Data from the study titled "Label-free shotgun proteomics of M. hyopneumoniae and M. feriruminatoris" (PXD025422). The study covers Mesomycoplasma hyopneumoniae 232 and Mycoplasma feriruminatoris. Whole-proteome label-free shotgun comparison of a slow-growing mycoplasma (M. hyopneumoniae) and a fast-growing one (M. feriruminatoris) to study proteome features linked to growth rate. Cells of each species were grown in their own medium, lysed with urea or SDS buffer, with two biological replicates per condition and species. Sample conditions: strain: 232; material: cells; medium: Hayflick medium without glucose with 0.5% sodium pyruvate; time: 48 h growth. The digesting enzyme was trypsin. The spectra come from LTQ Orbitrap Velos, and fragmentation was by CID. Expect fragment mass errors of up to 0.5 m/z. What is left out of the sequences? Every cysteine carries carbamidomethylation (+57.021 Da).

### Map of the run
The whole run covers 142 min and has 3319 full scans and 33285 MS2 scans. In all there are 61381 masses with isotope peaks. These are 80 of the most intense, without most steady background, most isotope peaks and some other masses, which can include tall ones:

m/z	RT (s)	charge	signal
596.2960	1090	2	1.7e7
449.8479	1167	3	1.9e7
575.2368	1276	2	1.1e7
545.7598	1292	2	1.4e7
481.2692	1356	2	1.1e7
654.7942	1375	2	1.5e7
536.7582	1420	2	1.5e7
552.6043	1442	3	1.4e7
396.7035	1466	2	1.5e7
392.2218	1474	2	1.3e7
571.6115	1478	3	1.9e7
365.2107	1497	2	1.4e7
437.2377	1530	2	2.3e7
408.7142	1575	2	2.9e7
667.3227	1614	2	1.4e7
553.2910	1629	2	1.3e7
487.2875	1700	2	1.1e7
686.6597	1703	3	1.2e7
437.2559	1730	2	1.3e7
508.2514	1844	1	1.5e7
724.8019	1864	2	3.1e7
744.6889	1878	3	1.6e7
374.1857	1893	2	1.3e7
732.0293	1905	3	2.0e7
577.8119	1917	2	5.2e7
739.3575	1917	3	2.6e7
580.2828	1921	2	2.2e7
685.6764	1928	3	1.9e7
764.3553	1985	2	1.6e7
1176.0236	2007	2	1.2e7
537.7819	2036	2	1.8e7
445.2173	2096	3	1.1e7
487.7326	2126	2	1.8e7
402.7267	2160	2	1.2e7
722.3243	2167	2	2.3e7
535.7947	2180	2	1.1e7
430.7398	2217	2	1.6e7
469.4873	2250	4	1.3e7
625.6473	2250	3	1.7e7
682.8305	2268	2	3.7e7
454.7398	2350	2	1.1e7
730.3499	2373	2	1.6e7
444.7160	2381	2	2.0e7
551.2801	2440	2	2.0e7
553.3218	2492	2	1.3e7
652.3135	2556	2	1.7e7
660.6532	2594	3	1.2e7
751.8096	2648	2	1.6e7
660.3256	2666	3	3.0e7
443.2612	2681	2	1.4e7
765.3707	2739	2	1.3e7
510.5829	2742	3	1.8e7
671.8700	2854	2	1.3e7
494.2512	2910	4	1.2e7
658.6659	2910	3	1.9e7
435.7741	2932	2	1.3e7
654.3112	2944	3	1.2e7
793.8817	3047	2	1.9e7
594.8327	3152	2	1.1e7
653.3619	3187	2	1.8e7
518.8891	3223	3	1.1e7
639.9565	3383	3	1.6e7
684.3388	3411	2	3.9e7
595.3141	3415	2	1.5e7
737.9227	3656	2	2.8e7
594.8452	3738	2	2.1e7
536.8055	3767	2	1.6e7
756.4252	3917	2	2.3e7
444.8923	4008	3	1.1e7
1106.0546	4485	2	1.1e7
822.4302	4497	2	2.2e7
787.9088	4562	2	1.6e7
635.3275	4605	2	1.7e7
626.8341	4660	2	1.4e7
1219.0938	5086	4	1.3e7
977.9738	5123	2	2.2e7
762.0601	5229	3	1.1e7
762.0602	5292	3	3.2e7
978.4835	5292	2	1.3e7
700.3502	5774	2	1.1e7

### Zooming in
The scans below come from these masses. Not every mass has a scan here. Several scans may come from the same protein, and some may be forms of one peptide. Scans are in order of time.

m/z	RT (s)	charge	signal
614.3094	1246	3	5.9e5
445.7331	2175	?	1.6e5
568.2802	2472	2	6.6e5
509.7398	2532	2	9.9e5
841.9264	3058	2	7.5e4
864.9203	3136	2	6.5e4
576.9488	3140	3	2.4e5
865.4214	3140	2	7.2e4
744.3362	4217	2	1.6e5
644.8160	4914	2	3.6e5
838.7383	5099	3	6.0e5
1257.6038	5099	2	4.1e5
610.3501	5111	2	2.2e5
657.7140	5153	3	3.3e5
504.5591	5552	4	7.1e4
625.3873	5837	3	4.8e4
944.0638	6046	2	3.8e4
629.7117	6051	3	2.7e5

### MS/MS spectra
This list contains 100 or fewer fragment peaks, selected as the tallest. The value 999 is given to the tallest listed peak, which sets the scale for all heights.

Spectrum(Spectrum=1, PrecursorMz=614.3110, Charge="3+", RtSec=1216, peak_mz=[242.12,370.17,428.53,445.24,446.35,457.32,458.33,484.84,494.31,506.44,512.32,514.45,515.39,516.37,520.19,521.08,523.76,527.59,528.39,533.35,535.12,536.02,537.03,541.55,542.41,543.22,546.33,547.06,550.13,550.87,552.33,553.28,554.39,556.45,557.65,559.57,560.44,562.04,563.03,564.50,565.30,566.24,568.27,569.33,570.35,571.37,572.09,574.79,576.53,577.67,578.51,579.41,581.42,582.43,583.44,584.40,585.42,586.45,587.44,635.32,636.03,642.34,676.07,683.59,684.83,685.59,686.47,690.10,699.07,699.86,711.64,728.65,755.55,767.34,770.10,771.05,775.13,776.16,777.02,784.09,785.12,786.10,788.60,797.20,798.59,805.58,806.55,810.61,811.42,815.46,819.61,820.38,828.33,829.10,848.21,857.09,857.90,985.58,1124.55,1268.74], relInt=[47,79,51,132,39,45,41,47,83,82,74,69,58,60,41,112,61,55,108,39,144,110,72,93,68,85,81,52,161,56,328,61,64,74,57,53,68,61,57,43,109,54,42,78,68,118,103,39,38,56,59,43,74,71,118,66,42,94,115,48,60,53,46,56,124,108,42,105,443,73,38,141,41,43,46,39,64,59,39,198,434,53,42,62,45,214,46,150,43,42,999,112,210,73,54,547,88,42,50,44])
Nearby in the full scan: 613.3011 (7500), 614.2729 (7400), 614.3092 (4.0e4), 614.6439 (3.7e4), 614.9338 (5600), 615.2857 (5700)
Possible sequences: not identified

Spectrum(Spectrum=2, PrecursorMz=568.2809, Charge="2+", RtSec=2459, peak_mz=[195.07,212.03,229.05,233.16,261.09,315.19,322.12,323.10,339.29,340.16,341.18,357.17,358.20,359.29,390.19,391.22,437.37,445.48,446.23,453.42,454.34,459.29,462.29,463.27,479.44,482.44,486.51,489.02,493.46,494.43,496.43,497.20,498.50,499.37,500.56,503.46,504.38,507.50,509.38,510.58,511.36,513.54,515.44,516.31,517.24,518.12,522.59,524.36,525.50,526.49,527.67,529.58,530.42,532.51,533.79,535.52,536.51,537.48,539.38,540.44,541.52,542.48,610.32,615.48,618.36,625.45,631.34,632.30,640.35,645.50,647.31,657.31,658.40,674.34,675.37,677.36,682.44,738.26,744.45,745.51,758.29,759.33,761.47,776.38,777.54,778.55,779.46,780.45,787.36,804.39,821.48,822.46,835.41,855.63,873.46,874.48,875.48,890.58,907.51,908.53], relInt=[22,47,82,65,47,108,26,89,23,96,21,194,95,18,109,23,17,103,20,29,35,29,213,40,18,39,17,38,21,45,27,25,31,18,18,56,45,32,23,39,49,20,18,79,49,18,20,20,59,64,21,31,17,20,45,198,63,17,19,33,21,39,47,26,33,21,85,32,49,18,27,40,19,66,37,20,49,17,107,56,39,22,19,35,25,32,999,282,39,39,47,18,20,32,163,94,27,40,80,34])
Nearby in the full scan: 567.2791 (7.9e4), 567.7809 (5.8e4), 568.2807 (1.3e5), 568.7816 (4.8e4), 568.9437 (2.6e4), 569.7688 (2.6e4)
Possible sequences:
- NNQPGYFPAK (confident)
Source protein: Lipoprotein (mhp377, Q600S7, Mesomycoplasma hyopneumoniae)
Assignments: 212.03 -> b2-NH3, 229.05 -> b2, 315.19 -> y3, 340.16 -> b3-NH3, 357.17 -> b3, 390.19 -> y7²⁺, 462.29 -> y4, 463.27 -> y4 iso1, 625.45 -> y5, 657.31 -> b6-NH3, 658.40 -> b6-NH3 iso1, 674.34 -> b6, 675.37 -> b6 iso1, 682.44 -> y6, 779.46 -> y7, 780.45 -> y7 iso1, 804.39 -> b7-NH3, 907.51 -> y8, 908.53 -> y8 iso1

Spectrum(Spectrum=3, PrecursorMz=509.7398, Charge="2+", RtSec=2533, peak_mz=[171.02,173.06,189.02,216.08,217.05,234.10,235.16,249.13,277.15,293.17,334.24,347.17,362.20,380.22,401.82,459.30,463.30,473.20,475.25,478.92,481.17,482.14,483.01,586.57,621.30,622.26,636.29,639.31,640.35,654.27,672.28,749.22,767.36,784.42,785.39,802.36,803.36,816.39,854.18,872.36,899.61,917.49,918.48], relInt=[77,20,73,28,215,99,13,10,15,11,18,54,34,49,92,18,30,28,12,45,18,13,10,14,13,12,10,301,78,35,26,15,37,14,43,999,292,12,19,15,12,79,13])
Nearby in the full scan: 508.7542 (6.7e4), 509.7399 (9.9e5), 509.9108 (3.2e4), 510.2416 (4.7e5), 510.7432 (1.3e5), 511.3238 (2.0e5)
Possible sequences:
- TDYEYISK (confident)
Source protein: Lipoprotein (mhp377, Q600S7, Mesomycoplasma hyopneumoniae)
Assignments: 189.02 -> a2, 216.08 -> y2-H2O, 217.05 -> b2, 234.10 -> y2, 347.17 -> y3, 362.20 -> b3-H2O, 380.22 -> b3, 401.82 -> y6²⁺, 639.31 -> y5, 640.35 -> y5 iso1, 654.27 -> b5-H2O, 672.28 -> b5, 767.36 -> b6-H2O, 802.36 -> y6, 803.36 -> y6 iso1, 872.36 -> b7, 917.49 -> y7, 918.48 -> y7 iso1

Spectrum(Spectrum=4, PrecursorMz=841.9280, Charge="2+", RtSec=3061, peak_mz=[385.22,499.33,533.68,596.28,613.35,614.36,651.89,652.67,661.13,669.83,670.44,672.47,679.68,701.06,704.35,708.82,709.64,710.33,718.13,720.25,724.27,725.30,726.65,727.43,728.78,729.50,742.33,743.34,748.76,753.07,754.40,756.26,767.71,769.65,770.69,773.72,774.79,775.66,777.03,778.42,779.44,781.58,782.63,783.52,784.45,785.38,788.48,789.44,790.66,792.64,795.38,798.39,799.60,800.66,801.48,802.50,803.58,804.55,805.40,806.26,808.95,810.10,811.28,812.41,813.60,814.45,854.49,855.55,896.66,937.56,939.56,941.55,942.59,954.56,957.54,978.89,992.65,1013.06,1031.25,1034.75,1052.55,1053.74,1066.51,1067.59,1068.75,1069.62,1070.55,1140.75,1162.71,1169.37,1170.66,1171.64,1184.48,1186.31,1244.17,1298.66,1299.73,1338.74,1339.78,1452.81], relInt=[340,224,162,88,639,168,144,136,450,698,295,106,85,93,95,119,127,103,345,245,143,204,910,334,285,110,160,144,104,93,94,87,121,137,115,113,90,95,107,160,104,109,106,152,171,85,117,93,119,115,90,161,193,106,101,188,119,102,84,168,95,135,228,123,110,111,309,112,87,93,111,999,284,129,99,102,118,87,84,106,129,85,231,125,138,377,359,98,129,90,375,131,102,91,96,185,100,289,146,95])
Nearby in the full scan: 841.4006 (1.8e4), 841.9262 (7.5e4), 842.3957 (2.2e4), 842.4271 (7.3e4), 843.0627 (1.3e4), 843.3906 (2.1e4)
Possible sequences:
- TENPATQSQINNPLR (confident)
Source protein: Lipoprotein (mhp377, Q600S7, Mesomycoplasma hyopneumoniae)
Assignments: 385.22 -> y3, 499.33 -> y4, 596.28 -> b6-H2O, 613.35 -> y5, 669.83 -> y12²⁺, 725.30 -> b7-NH3, 726.65 -> y6 or y13²⁺, 742.33 -> b7, 854.49 -> y7, 855.55 -> y7 iso1, 941.55 -> y8, 942.59 -> y8 iso1, 957.54 -> b9, 1052.55 -> b10-H2O or y9-NH3, 1069.62 -> y9, 1170.66 -> y10, 1171.64 -> y10 iso1, 1298.66 -> b12, 1299.73 -> b12 iso1, 1338.74 -> y12, 1339.78 -> y12 iso1, 1452.81 -> y13

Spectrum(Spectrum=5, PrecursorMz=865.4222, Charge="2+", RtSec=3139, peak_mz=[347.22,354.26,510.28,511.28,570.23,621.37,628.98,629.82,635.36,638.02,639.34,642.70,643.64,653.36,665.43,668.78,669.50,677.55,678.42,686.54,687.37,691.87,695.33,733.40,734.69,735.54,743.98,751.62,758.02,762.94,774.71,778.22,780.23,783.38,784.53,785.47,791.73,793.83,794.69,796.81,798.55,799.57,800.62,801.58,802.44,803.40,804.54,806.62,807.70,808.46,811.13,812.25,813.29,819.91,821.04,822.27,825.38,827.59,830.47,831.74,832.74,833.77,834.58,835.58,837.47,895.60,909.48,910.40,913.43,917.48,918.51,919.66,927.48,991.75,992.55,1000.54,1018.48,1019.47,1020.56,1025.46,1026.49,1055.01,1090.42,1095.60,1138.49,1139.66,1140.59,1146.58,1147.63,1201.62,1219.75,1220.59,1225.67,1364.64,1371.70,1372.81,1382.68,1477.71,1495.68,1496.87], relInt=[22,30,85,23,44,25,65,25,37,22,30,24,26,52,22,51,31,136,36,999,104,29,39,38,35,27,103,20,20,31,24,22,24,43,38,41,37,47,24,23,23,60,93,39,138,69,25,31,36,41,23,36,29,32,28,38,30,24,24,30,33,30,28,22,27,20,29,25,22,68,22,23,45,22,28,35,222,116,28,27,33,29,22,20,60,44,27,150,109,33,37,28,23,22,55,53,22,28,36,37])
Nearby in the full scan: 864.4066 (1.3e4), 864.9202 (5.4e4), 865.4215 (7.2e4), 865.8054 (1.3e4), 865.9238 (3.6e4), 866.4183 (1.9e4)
Possible sequences:
- ELDPQKTDYEYISK with an M+1 precursor (confident)
Source protein: Lipoprotein (mhp377, Q600S7, Mesomycoplasma hyopneumoniae)
Assignments: 347.22 -> y3, 510.28 -> y4, 511.28 -> y4 iso1, 621.37 -> y5-H2O, 639.34 -> y5, 677.55 -> y11-H2O²⁺, 686.54 -> y11²⁺, 743.98 -> y12²⁺, 800.62 -> y13²⁺, 802.44 -> y6, 803.40 -> y6 iso1, 909.48 -> b8-H2O, 917.48 -> y7, 918.51 -> y7 iso1, 927.48 -> b8, 1000.54 -> y8-H2O, 1018.48 -> y8, 1019.47 -> y8 iso1, 1146.58 -> y9, 1147.63 -> y9 iso1, 1201.62 -> b10-H2O, 1364.64 -> b11-H2O, 1371.70 -> y11, 1372.81 -> y11 iso1, 1382.68 -> b11, 1477.71 -> b12-H2O, 1495.68 -> b12, 1496.87 -> b12 iso1

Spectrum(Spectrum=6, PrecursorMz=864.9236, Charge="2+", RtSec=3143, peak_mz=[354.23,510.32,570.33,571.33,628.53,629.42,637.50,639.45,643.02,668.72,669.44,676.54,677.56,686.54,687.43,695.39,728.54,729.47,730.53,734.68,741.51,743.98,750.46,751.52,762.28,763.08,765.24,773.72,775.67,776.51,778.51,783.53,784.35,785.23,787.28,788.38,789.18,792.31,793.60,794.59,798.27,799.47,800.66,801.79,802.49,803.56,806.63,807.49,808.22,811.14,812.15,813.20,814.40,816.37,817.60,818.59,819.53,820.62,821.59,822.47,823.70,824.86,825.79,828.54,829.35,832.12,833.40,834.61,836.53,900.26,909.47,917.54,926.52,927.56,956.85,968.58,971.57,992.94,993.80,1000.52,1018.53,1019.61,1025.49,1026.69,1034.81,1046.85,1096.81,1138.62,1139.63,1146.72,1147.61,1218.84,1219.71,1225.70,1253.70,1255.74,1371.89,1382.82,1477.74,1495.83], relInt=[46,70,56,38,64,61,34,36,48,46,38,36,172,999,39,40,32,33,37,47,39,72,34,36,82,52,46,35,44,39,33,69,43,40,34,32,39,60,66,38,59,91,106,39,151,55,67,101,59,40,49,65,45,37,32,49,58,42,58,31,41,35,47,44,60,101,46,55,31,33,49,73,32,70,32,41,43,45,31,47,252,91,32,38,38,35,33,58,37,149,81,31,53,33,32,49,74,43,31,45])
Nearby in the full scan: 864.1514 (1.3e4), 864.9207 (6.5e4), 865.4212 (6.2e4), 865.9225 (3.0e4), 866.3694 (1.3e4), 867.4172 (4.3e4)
Compared with scan 3, the neutral mass is about 710.37 Da heavier. The peaks in common include scan 3's y5, y6 and y7. Moved by the same mass: scan 3's b2 to 927.56 (b8 here), b5 to 1382.82 (b11 here).
Possible sequences:
- ELDPQKTDYEYISK (confident)
Source protein: Lipoprotein (mhp377, Q600S7, Mesomycoplasma hyopneumoniae)
Assignments: 510.32 -> y4, 639.45 -> y5, 677.56 -> y11-H2O²⁺, 686.54 -> y11²⁺, 800.66 -> y13²⁺, 802.49 -> y6, 803.56 -> y6 iso1, 909.47 -> b8-H2O, 917.54 -> y7, 927.56 -> b8, 1000.52 -> y8-H2O, 1018.53 -> y8, 1019.61 -> y8 iso1, 1146.72 -> y9, 1147.61 -> y9 iso1, 1219.71 -> b10, 1382.82 -> b11, 1477.74 -> b12-H2O, 1495.83 -> b12

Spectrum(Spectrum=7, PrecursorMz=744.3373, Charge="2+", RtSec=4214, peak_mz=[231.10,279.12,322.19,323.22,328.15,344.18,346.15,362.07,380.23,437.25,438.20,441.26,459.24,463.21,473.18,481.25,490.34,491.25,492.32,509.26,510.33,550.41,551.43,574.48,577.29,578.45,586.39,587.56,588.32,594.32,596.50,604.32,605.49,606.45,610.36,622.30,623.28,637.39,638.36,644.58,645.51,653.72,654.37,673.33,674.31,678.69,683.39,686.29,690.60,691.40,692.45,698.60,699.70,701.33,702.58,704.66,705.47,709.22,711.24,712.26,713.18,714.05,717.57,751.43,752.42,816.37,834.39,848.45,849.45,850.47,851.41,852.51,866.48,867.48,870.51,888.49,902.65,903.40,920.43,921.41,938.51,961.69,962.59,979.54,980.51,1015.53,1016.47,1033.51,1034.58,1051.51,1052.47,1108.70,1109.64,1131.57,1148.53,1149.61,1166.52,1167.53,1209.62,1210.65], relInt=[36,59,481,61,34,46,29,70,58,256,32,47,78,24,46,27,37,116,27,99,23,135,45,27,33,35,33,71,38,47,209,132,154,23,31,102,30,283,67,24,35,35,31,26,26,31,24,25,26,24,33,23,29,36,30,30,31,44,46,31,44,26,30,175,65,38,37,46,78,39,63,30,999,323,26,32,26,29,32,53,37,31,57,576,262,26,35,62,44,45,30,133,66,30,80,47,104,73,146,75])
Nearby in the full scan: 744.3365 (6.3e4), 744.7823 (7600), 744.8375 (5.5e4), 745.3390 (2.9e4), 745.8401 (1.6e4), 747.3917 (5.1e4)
Possible sequences:
- YDTELDNSIDFR (confident)
Source protein: Lipoprotein (mhp377, Q600S7, Mesomycoplasma hyopneumoniae)
Assignments: 279.12 -> b2, 322.19 -> y2, 380.23 -> b3, 437.25 -> y3, 438.20 -> y3 iso1, 491.25 -> b4-H2O, 492.32 -> b4-H2O iso1, 509.26 -> b4, 510.33 -> b4 iso1, 550.41 -> y4, 551.43 -> y4 iso1, 594.32 -> a5, 596.50 -> y10-H2O²⁺, 604.32 -> b5-H2O, 605.49 -> y10²⁺, 622.30 -> b5, 623.28 -> b5 iso1, 637.39 -> y5, 638.36 -> y5 iso1, 751.43 -> y6, 752.42 -> y6 iso1, 834.39 -> b7-NH3, 848.45 -> y7-H2O, 849.45 -> y7-NH3, 850.47 -> y7-NH3 iso1, 851.41 -> b7, 852.51 -> b7 iso1, 866.48 -> y7, 867.48 -> y7 iso1, 920.43 -> b8-H2O, 921.41 -> b8-NH3, 938.51 -> b8, 979.54 -> y8, 980.51 -> y8 iso1, 1033.51 -> b9-H2O, 1051.51 -> b9, 1052.47 -> b9 iso1, 1108.70 -> y9, 1109.64 -> y9 iso1, 1148.53 -> b10-H2O, 1166.52 -> b10, 1167.53 -> b10 iso1, 1209.62 -> y10, 1210.65 -> y10 iso1

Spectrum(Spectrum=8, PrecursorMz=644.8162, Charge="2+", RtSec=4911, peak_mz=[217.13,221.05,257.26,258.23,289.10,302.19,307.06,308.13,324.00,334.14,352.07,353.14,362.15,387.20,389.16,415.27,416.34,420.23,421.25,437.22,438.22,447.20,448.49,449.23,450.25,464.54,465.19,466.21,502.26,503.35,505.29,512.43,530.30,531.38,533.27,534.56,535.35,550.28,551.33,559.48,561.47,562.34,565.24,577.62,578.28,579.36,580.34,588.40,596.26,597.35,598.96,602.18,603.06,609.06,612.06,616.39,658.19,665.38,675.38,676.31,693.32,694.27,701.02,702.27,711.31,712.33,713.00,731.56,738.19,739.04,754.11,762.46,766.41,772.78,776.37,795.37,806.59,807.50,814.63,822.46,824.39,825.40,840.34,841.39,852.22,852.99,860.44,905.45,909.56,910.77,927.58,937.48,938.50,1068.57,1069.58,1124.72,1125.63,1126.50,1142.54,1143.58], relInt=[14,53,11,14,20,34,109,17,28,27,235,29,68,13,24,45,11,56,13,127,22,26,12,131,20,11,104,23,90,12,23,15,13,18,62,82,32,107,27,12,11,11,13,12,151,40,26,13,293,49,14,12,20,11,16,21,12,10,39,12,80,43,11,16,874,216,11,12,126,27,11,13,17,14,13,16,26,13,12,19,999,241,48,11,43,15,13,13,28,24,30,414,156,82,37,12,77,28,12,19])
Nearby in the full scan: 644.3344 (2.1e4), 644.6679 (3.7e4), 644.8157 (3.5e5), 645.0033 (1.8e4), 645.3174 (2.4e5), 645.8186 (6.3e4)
Possible sequences:
- YGMLLDFSSQK (confident)
Source protein: Lipoprotein (mhp377, Q600S7, Mesomycoplasma hyopneumoniae)
Assignments: 221.05 -> b2, 334.14 -> b3-H2O, 352.07 -> b3, 353.14 -> b3 iso1, 362.15 -> y3, 437.22 -> a4, 447.20 -> b4-H2O, 449.23 -> y4, 450.25 -> y4 iso1, 465.19 -> b4, 466.21 -> b4 iso1, 550.28 -> a5, 578.28 -> b5, 579.36 -> b5 iso1, 596.26 -> y5, 597.35 -> y5 iso1, 675.38 -> b6-H2O, 676.31 -> b6-H2O iso1, 693.32 -> b6, 711.31 -> y6, 712.33 -> y6 iso1, 824.39 -> y7, 825.40 -> y7 iso1, 840.34 -> b7, 841.39 -> b7 iso1, 937.48 -> y8, 938.50 -> y8 iso1, 1068.57 -> y9, 1069.58 -> y9 iso1, 1125.63 -> y10, 1126.50 -> y10 iso1

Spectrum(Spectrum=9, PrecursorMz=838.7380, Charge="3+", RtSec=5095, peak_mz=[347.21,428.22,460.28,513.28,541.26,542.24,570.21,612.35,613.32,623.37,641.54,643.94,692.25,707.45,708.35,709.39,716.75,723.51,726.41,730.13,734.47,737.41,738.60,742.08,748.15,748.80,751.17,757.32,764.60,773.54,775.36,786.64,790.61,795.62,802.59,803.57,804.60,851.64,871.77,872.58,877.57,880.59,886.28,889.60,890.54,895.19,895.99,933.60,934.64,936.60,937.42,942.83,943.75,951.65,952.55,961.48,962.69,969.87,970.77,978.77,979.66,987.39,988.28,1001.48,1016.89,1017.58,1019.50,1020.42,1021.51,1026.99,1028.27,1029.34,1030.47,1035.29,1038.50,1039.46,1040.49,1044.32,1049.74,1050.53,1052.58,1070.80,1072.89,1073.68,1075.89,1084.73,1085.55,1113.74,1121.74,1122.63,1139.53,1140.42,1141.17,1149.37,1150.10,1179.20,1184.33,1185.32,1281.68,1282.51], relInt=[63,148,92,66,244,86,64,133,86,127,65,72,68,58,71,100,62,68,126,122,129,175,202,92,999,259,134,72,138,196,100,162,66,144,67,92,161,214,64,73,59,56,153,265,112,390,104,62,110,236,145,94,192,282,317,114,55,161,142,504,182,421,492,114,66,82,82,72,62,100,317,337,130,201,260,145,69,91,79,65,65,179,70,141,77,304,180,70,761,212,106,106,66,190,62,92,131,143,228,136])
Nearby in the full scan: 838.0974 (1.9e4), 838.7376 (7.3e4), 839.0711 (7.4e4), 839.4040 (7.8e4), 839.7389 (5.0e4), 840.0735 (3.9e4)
Possible sequences:
- IDQAIANYQDDQTSLTNYLEAK (confident)
Source protein: Lipoprotein (mhp377, Q600S7, Mesomycoplasma hyopneumoniae)
Assignments: 347.21 -> y3, 428.22 -> b4, 460.28 -> y4, 541.26 -> b5, 542.24 -> b5 iso1, 612.35 -> b6, 623.37 -> y5, 708.35 -> b7-H2O, 709.39 -> b7-NH3, 726.41 -> b7, 737.41 -> y6, 773.54 -> b14-H2O²⁺, 880.59 -> b16-H2O²⁺, 889.60 -> b16²⁺ or b8, 895.19 -> y15²⁺, 933.60 -> y8-H2O, 951.65 -> y8, 987.39 -> y17²⁺, 1017.58 -> b9, 1028.27 -> b18²⁺, 1038.50 -> y9, 1039.46 -> y9 iso1, 1044.32 -> y18²⁺, 1084.73 -> b19²⁺, 1139.53 -> y10, 1149.37 -> b20²⁺

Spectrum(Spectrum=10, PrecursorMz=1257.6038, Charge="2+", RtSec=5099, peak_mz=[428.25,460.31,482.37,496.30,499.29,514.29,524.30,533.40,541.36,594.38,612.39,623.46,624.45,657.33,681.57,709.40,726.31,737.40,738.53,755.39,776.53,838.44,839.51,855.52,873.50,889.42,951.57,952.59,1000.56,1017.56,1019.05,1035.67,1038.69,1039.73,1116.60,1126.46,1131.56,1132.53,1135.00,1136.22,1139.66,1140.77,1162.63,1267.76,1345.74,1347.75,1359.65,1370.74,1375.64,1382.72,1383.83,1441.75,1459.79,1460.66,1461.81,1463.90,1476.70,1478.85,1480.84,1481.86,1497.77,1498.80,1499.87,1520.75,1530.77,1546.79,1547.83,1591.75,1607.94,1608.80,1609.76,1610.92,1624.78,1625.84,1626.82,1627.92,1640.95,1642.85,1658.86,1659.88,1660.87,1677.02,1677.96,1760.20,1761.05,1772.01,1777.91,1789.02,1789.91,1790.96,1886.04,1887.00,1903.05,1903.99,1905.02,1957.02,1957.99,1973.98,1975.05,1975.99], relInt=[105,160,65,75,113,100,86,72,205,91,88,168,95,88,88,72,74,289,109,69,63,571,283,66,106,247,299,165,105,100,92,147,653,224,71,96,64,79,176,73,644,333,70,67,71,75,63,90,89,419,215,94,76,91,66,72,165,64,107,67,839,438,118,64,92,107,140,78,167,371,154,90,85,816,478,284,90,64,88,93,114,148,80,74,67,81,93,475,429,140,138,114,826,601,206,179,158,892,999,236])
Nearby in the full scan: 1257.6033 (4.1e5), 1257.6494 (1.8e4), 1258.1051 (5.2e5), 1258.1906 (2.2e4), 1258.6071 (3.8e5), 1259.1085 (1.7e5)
Same neutral mass as scan 9, at another charge and at about the same time. The peaks in common include that scan's b7, b9, y4, y5, y6, y8, y9 and y10.
Possible sequences:
- IDQAIANYQDDQTSLTNYLEAK (confident)
Source protein: Lipoprotein (mhp377, Q600S7, Mesomycoplasma hyopneumoniae)
Assignments: 428.25 -> b4, 460.31 -> y4, 524.30 -> b5-NH3, 541.36 -> b5, 594.38 -> b6-H2O, 612.39 -> b6, 623.46 -> y5, 709.40 -> b7-NH3, 726.31 -> b7, 737.40 -> y6, 738.53 -> y6 iso1, 838.44 -> y7, 839.51 -> y7 iso1, 889.42 -> b8, 951.57 -> y8, 952.59 -> y8 iso1, 1000.56 -> b9-NH3, 1017.56 -> b9, 1038.69 -> y9, 1039.73 -> y9 iso1, 1132.53 -> b10, 1139.66 -> y10, 1140.77 -> y10 iso1, 1267.76 -> y11, 1347.75 -> a12, 1375.64 -> b12, 1382.72 -> y12, 1383.83 -> y12 iso1, 1459.79 -> b13-NH3, 1476.70 -> b13, 1497.77 -> y13, 1498.80 -> y13 iso1, 1546.79 -> b14-NH3, 1608.80 -> y14-NH3, 1609.76 -> y14-NH3 iso1, 1625.84 -> y14, 1626.82 -> y14 iso1, 1658.86 -> b15-H2O, 1659.88 -> b15-H2O iso1, 1777.91 -> b16, 1789.02 -> y15, 1789.91 -> y15 iso1, 1903.05 -> y16, 1903.99 -> y16 iso1, 1973.98 -> y17, 1975.05 -> y17 iso1

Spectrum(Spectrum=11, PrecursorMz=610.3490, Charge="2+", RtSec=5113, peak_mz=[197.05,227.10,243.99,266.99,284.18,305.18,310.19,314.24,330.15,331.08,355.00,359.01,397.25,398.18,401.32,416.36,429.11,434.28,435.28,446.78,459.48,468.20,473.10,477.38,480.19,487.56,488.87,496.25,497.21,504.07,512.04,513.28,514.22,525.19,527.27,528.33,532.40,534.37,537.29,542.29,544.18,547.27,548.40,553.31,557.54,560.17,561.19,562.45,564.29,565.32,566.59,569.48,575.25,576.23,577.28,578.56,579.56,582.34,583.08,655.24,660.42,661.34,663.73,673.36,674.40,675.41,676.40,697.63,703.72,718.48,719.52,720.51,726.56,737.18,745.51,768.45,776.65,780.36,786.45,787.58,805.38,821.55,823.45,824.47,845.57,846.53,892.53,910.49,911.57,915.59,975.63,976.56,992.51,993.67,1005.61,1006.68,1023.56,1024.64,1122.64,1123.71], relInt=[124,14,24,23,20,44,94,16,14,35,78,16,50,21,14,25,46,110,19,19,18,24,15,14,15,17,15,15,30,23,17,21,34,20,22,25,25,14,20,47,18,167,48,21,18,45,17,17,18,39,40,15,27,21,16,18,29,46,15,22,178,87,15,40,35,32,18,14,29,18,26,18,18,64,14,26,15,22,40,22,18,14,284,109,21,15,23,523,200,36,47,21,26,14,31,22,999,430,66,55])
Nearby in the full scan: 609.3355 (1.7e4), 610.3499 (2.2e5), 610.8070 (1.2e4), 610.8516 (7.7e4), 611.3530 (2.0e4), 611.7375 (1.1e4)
Possible sequences:
- PVLSYILESAK (confident)
Source protein: Lipoprotein (mhp377, Q600S7, Mesomycoplasma hyopneumoniae)
Assignments: 197.05 -> b2, 305.18 -> y3, 310.19 -> b3, 397.25 -> b4, 434.28 -> y4, 435.28 -> y4 iso1, 542.29 -> b5-H2O, 547.27 -> y5, 548.40 -> y5 iso1, 660.42 -> y6, 661.34 -> y6 iso1, 673.36 -> b6, 768.45 -> b7-H2O, 786.45 -> b7, 787.58 -> b7 iso1, 823.45 -> y7, 824.47 -> y7 iso1, 892.53 -> y8-H2O, 910.49 -> y8, 911.57 -> y8 iso1, 915.59 -> b8, 1005.61 -> y9-H2O, 1006.68 -> y9-H2O iso1, 1023.56 -> y9, 1024.64 -> y9 iso1, 1122.64 -> y10, 1123.71 -> y10 iso1

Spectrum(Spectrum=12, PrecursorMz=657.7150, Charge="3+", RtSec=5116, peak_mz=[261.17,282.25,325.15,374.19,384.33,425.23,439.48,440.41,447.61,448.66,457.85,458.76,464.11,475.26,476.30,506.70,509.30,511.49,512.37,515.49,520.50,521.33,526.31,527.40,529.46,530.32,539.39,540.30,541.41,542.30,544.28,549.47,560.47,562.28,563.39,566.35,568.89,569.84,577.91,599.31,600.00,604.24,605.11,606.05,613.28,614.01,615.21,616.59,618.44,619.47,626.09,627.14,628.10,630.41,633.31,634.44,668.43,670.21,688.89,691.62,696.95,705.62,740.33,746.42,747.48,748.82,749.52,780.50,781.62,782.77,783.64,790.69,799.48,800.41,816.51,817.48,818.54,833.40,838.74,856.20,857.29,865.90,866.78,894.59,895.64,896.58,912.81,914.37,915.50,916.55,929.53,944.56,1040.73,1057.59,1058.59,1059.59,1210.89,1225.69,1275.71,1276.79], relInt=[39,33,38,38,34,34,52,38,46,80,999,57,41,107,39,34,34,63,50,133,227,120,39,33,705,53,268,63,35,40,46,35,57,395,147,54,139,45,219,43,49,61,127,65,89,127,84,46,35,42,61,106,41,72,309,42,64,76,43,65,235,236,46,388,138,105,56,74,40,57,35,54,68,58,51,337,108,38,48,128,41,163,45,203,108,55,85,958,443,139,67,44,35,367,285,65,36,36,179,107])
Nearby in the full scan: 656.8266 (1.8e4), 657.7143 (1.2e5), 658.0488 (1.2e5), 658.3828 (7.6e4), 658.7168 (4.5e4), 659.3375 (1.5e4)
Possible sequences:
- KLPNLTLNYPALASTLNK (confident)
Source protein: Lipoprotein (mhp377, Q600S7, Mesomycoplasma hyopneumoniae)
Assignments: 261.17 -> y2, 374.19 -> y3, 457.85 -> y9²⁺, 475.26 -> y4, 476.30 -> y4 iso1, 520.50 -> b9-H2O²⁺, 529.46 -> b9²⁺, 539.39 -> y10²⁺, 544.28 -> y5-H2O, 562.28 -> y5, 563.39 -> y5 iso1, 566.35 -> b5, 568.89 -> b10-H2O²⁺, 577.91 -> b10²⁺, 613.28 -> b11²⁺, 633.31 -> y6, 634.44 -> y6 iso1, 705.62 -> b13²⁺, 746.42 -> y7, 747.48 -> y7 iso1, 748.82 -> b14²⁺, 780.50 -> b7, 781.62 -> b7 iso1, 817.48 -> y8, 818.54 -> y8 iso1, 856.20 -> b16²⁺, 865.90 -> y16²⁺, 894.59 -> b8, 895.64 -> b8 iso1, 914.37 -> y9, 915.50 -> y9 iso1, 1057.59 -> b9, 1058.59 -> b9 iso1, 1225.69 -> b11

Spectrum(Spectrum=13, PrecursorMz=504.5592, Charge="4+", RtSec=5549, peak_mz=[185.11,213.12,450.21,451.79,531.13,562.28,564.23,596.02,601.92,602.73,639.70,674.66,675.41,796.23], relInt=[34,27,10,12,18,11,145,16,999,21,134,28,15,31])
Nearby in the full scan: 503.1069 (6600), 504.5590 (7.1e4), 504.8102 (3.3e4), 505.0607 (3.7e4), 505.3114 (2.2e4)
Possible sequences:
- VLLVDKPVLSYILESAKK (probable)
Source protein: Lipoprotein (mhp377, Q600S7, Mesomycoplasma hyopneumoniae)
Assignments: 185.11 -> a2, 213.12 -> b2, 562.28 -> y5, 564.23 -> y15³⁺, 601.92 -> y16³⁺, 639.70 -> y17³⁺, 674.66 -> y12²⁺, 796.23 -> y14²⁺

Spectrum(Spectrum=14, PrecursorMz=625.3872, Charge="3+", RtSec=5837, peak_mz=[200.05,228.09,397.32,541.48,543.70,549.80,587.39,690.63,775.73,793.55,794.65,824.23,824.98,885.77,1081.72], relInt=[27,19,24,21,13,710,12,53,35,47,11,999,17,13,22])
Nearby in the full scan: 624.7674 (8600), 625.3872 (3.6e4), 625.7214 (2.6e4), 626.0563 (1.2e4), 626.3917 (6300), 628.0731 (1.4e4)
Possible sequences:
- NLPGISTERIPLLPILK (probable)
Source protein: Lipoprotein (mhp377, Q600S7, Mesomycoplasma hyopneumoniae)
Assignments: 200.05 -> a2, 228.09 -> b2, 397.32 -> y7²⁺, 541.48 -> b10²⁺, 549.80 -> y15³⁺, 690.63 -> y12²⁺, 793.55 -> y7, 794.65 -> y7 iso1, 824.23 -> y15²⁺, 1081.72 -> b10

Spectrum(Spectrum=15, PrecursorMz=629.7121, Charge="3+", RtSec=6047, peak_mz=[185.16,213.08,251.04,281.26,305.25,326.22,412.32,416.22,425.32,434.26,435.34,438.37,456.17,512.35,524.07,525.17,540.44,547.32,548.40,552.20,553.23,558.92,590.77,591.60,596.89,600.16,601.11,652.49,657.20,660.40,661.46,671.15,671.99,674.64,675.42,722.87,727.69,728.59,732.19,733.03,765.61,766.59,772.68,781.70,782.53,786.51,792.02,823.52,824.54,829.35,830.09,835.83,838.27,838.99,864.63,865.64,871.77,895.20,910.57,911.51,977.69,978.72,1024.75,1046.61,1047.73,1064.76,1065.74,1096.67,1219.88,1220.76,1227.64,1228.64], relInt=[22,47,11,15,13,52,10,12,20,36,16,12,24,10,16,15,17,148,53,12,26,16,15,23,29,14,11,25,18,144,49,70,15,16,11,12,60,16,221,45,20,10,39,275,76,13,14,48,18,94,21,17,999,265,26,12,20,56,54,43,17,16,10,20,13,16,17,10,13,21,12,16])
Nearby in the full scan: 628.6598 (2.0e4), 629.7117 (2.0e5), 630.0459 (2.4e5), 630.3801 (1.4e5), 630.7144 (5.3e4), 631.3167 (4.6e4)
Against scan 13, this peptide measures about 128.09 Da lighter. Moved by the same mass, divided by the ion's charge: scan 13's y5 to 434.26 (y4 here), y14²⁺ to 732.19 (y13²⁺ here), y17³⁺ to 596.89 (y16³⁺ here).
Possible sequences:
- VLLVDKPVLSYILESAK (confident)
Source protein: Lipoprotein (mhp377, Q600S7, Mesomycoplasma hyopneumoniae)
Assignments: 185.16 -> a2, 326.22 -> b3, 425.32 -> b4, 434.26 -> y4, 547.32 -> y5, 548.40 -> y5 iso1, 596.89 -> y16³⁺, 660.40 -> y6, 661.46 -> y6 iso1, 671.15 -> b12²⁺, 727.69 -> b13²⁺, 732.19 -> y13²⁺, 781.70 -> y14²⁺, 823.52 -> y7, 824.54 -> y7 iso1, 829.35 -> y15-H2O²⁺ or y15-NH3²⁺, 838.27 -> y15²⁺, 864.63 -> b8, 865.64 -> b8 iso1, 910.57 -> y8

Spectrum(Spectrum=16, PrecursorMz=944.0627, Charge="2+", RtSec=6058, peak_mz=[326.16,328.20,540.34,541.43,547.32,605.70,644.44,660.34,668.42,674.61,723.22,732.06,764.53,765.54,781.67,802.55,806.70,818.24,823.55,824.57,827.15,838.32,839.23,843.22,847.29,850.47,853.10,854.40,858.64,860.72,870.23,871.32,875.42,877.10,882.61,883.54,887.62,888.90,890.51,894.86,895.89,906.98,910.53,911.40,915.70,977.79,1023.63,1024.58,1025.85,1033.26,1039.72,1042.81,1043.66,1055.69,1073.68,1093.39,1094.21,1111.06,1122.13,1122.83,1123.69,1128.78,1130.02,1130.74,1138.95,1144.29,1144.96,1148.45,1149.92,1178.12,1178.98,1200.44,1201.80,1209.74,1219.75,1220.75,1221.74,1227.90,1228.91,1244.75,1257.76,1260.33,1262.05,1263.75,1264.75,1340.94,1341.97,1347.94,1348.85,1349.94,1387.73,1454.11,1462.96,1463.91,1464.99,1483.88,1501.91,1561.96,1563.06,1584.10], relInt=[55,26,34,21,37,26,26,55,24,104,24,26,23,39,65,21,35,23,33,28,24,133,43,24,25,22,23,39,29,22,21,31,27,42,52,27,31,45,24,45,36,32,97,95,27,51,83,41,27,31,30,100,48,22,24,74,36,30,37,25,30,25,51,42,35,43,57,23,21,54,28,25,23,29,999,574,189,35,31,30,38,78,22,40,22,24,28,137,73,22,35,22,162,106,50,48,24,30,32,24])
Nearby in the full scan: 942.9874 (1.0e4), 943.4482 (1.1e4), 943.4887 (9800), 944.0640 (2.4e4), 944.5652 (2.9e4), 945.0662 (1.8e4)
The same neutral mass as scan 15, at another charge and at about the same time. The peaks in common include scan 15's b3, y5, y6, y7, y8 and y15²⁺.
Possible sequences:
- VLLVDKPVLSYILESAK (confident)
Source protein: Lipoprotein (mhp377, Q600S7, Mesomycoplasma hyopneumoniae)
Assignments: 326.16 -> b3, 540.34 -> b5, 547.32 -> y5, 660.34 -> y6, 668.42 -> b6, 674.61 -> y12²⁺, 765.54 -> b7, 823.55 -> y7, 838.32 -> y15²⁺, 910.53 -> y8, 977.79 -> b9, 1023.63 -> y9, 1024.58 -> y9 iso1, 1122.83 -> y10, 1201.80 -> y11-H2O, 1209.74 -> b11-H2O, 1219.75 -> y11, 1220.75 -> y11 iso1, 1227.90 -> b11, 1228.91 -> b11 iso1, 1340.94 -> b12, 1347.94 -> y12, 1348.85 -> y12 iso1, 1462.96 -> y13, 1463.91 -> y13 iso1, 1561.96 -> y14, 1563.06 -> y14 iso1

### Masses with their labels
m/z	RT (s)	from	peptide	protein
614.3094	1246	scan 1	no label	-
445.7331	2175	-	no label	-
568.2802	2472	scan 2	NNQPGYFPAK	mhp377
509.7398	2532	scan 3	TDYEYISK	mhp377
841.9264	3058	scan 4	TENPATQSQINNPLR	mhp377
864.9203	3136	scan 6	ELDPQKTDYEYISK	mhp377
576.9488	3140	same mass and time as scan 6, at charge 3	ELDPQKTDYEYISK	mhp377
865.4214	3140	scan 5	ELDPQKTDYEYISK with an M+1 precursor	mhp377
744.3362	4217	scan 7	YDTELDNSIDFR	mhp377
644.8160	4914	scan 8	YGMLLDFSSQK	mhp377
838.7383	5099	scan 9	IDQAIANYQDDQTSLTNYLEAK	mhp377
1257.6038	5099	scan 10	IDQAIANYQDDQTSLTNYLEAK	mhp377
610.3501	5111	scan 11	PVLSYILESAK	mhp377
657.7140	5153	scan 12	KLPNLTLNYPALASTLNK	mhp377
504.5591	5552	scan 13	VLLVDKPVLSYILESAKK	mhp377
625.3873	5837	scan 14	NLPGISTERIPLLPILK	mhp377
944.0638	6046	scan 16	VLLVDKPVLSYILESAK	mhp377
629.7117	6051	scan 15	VLLVDKPVLSYILESAK	mhp377

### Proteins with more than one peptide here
- Scans 2, 3, 4, 5, 6, 7, 8, 9, 10, 11, 12, 13, 14, 15 and 16: 12 peptides of Lipoprotein (mhp377, Q600S7, Mesomycoplasma hyopneumoniae). These scans cover residues 37-63, 91-122, 126-154, 174-190, 194-211 and 228-241 of its 737 residues.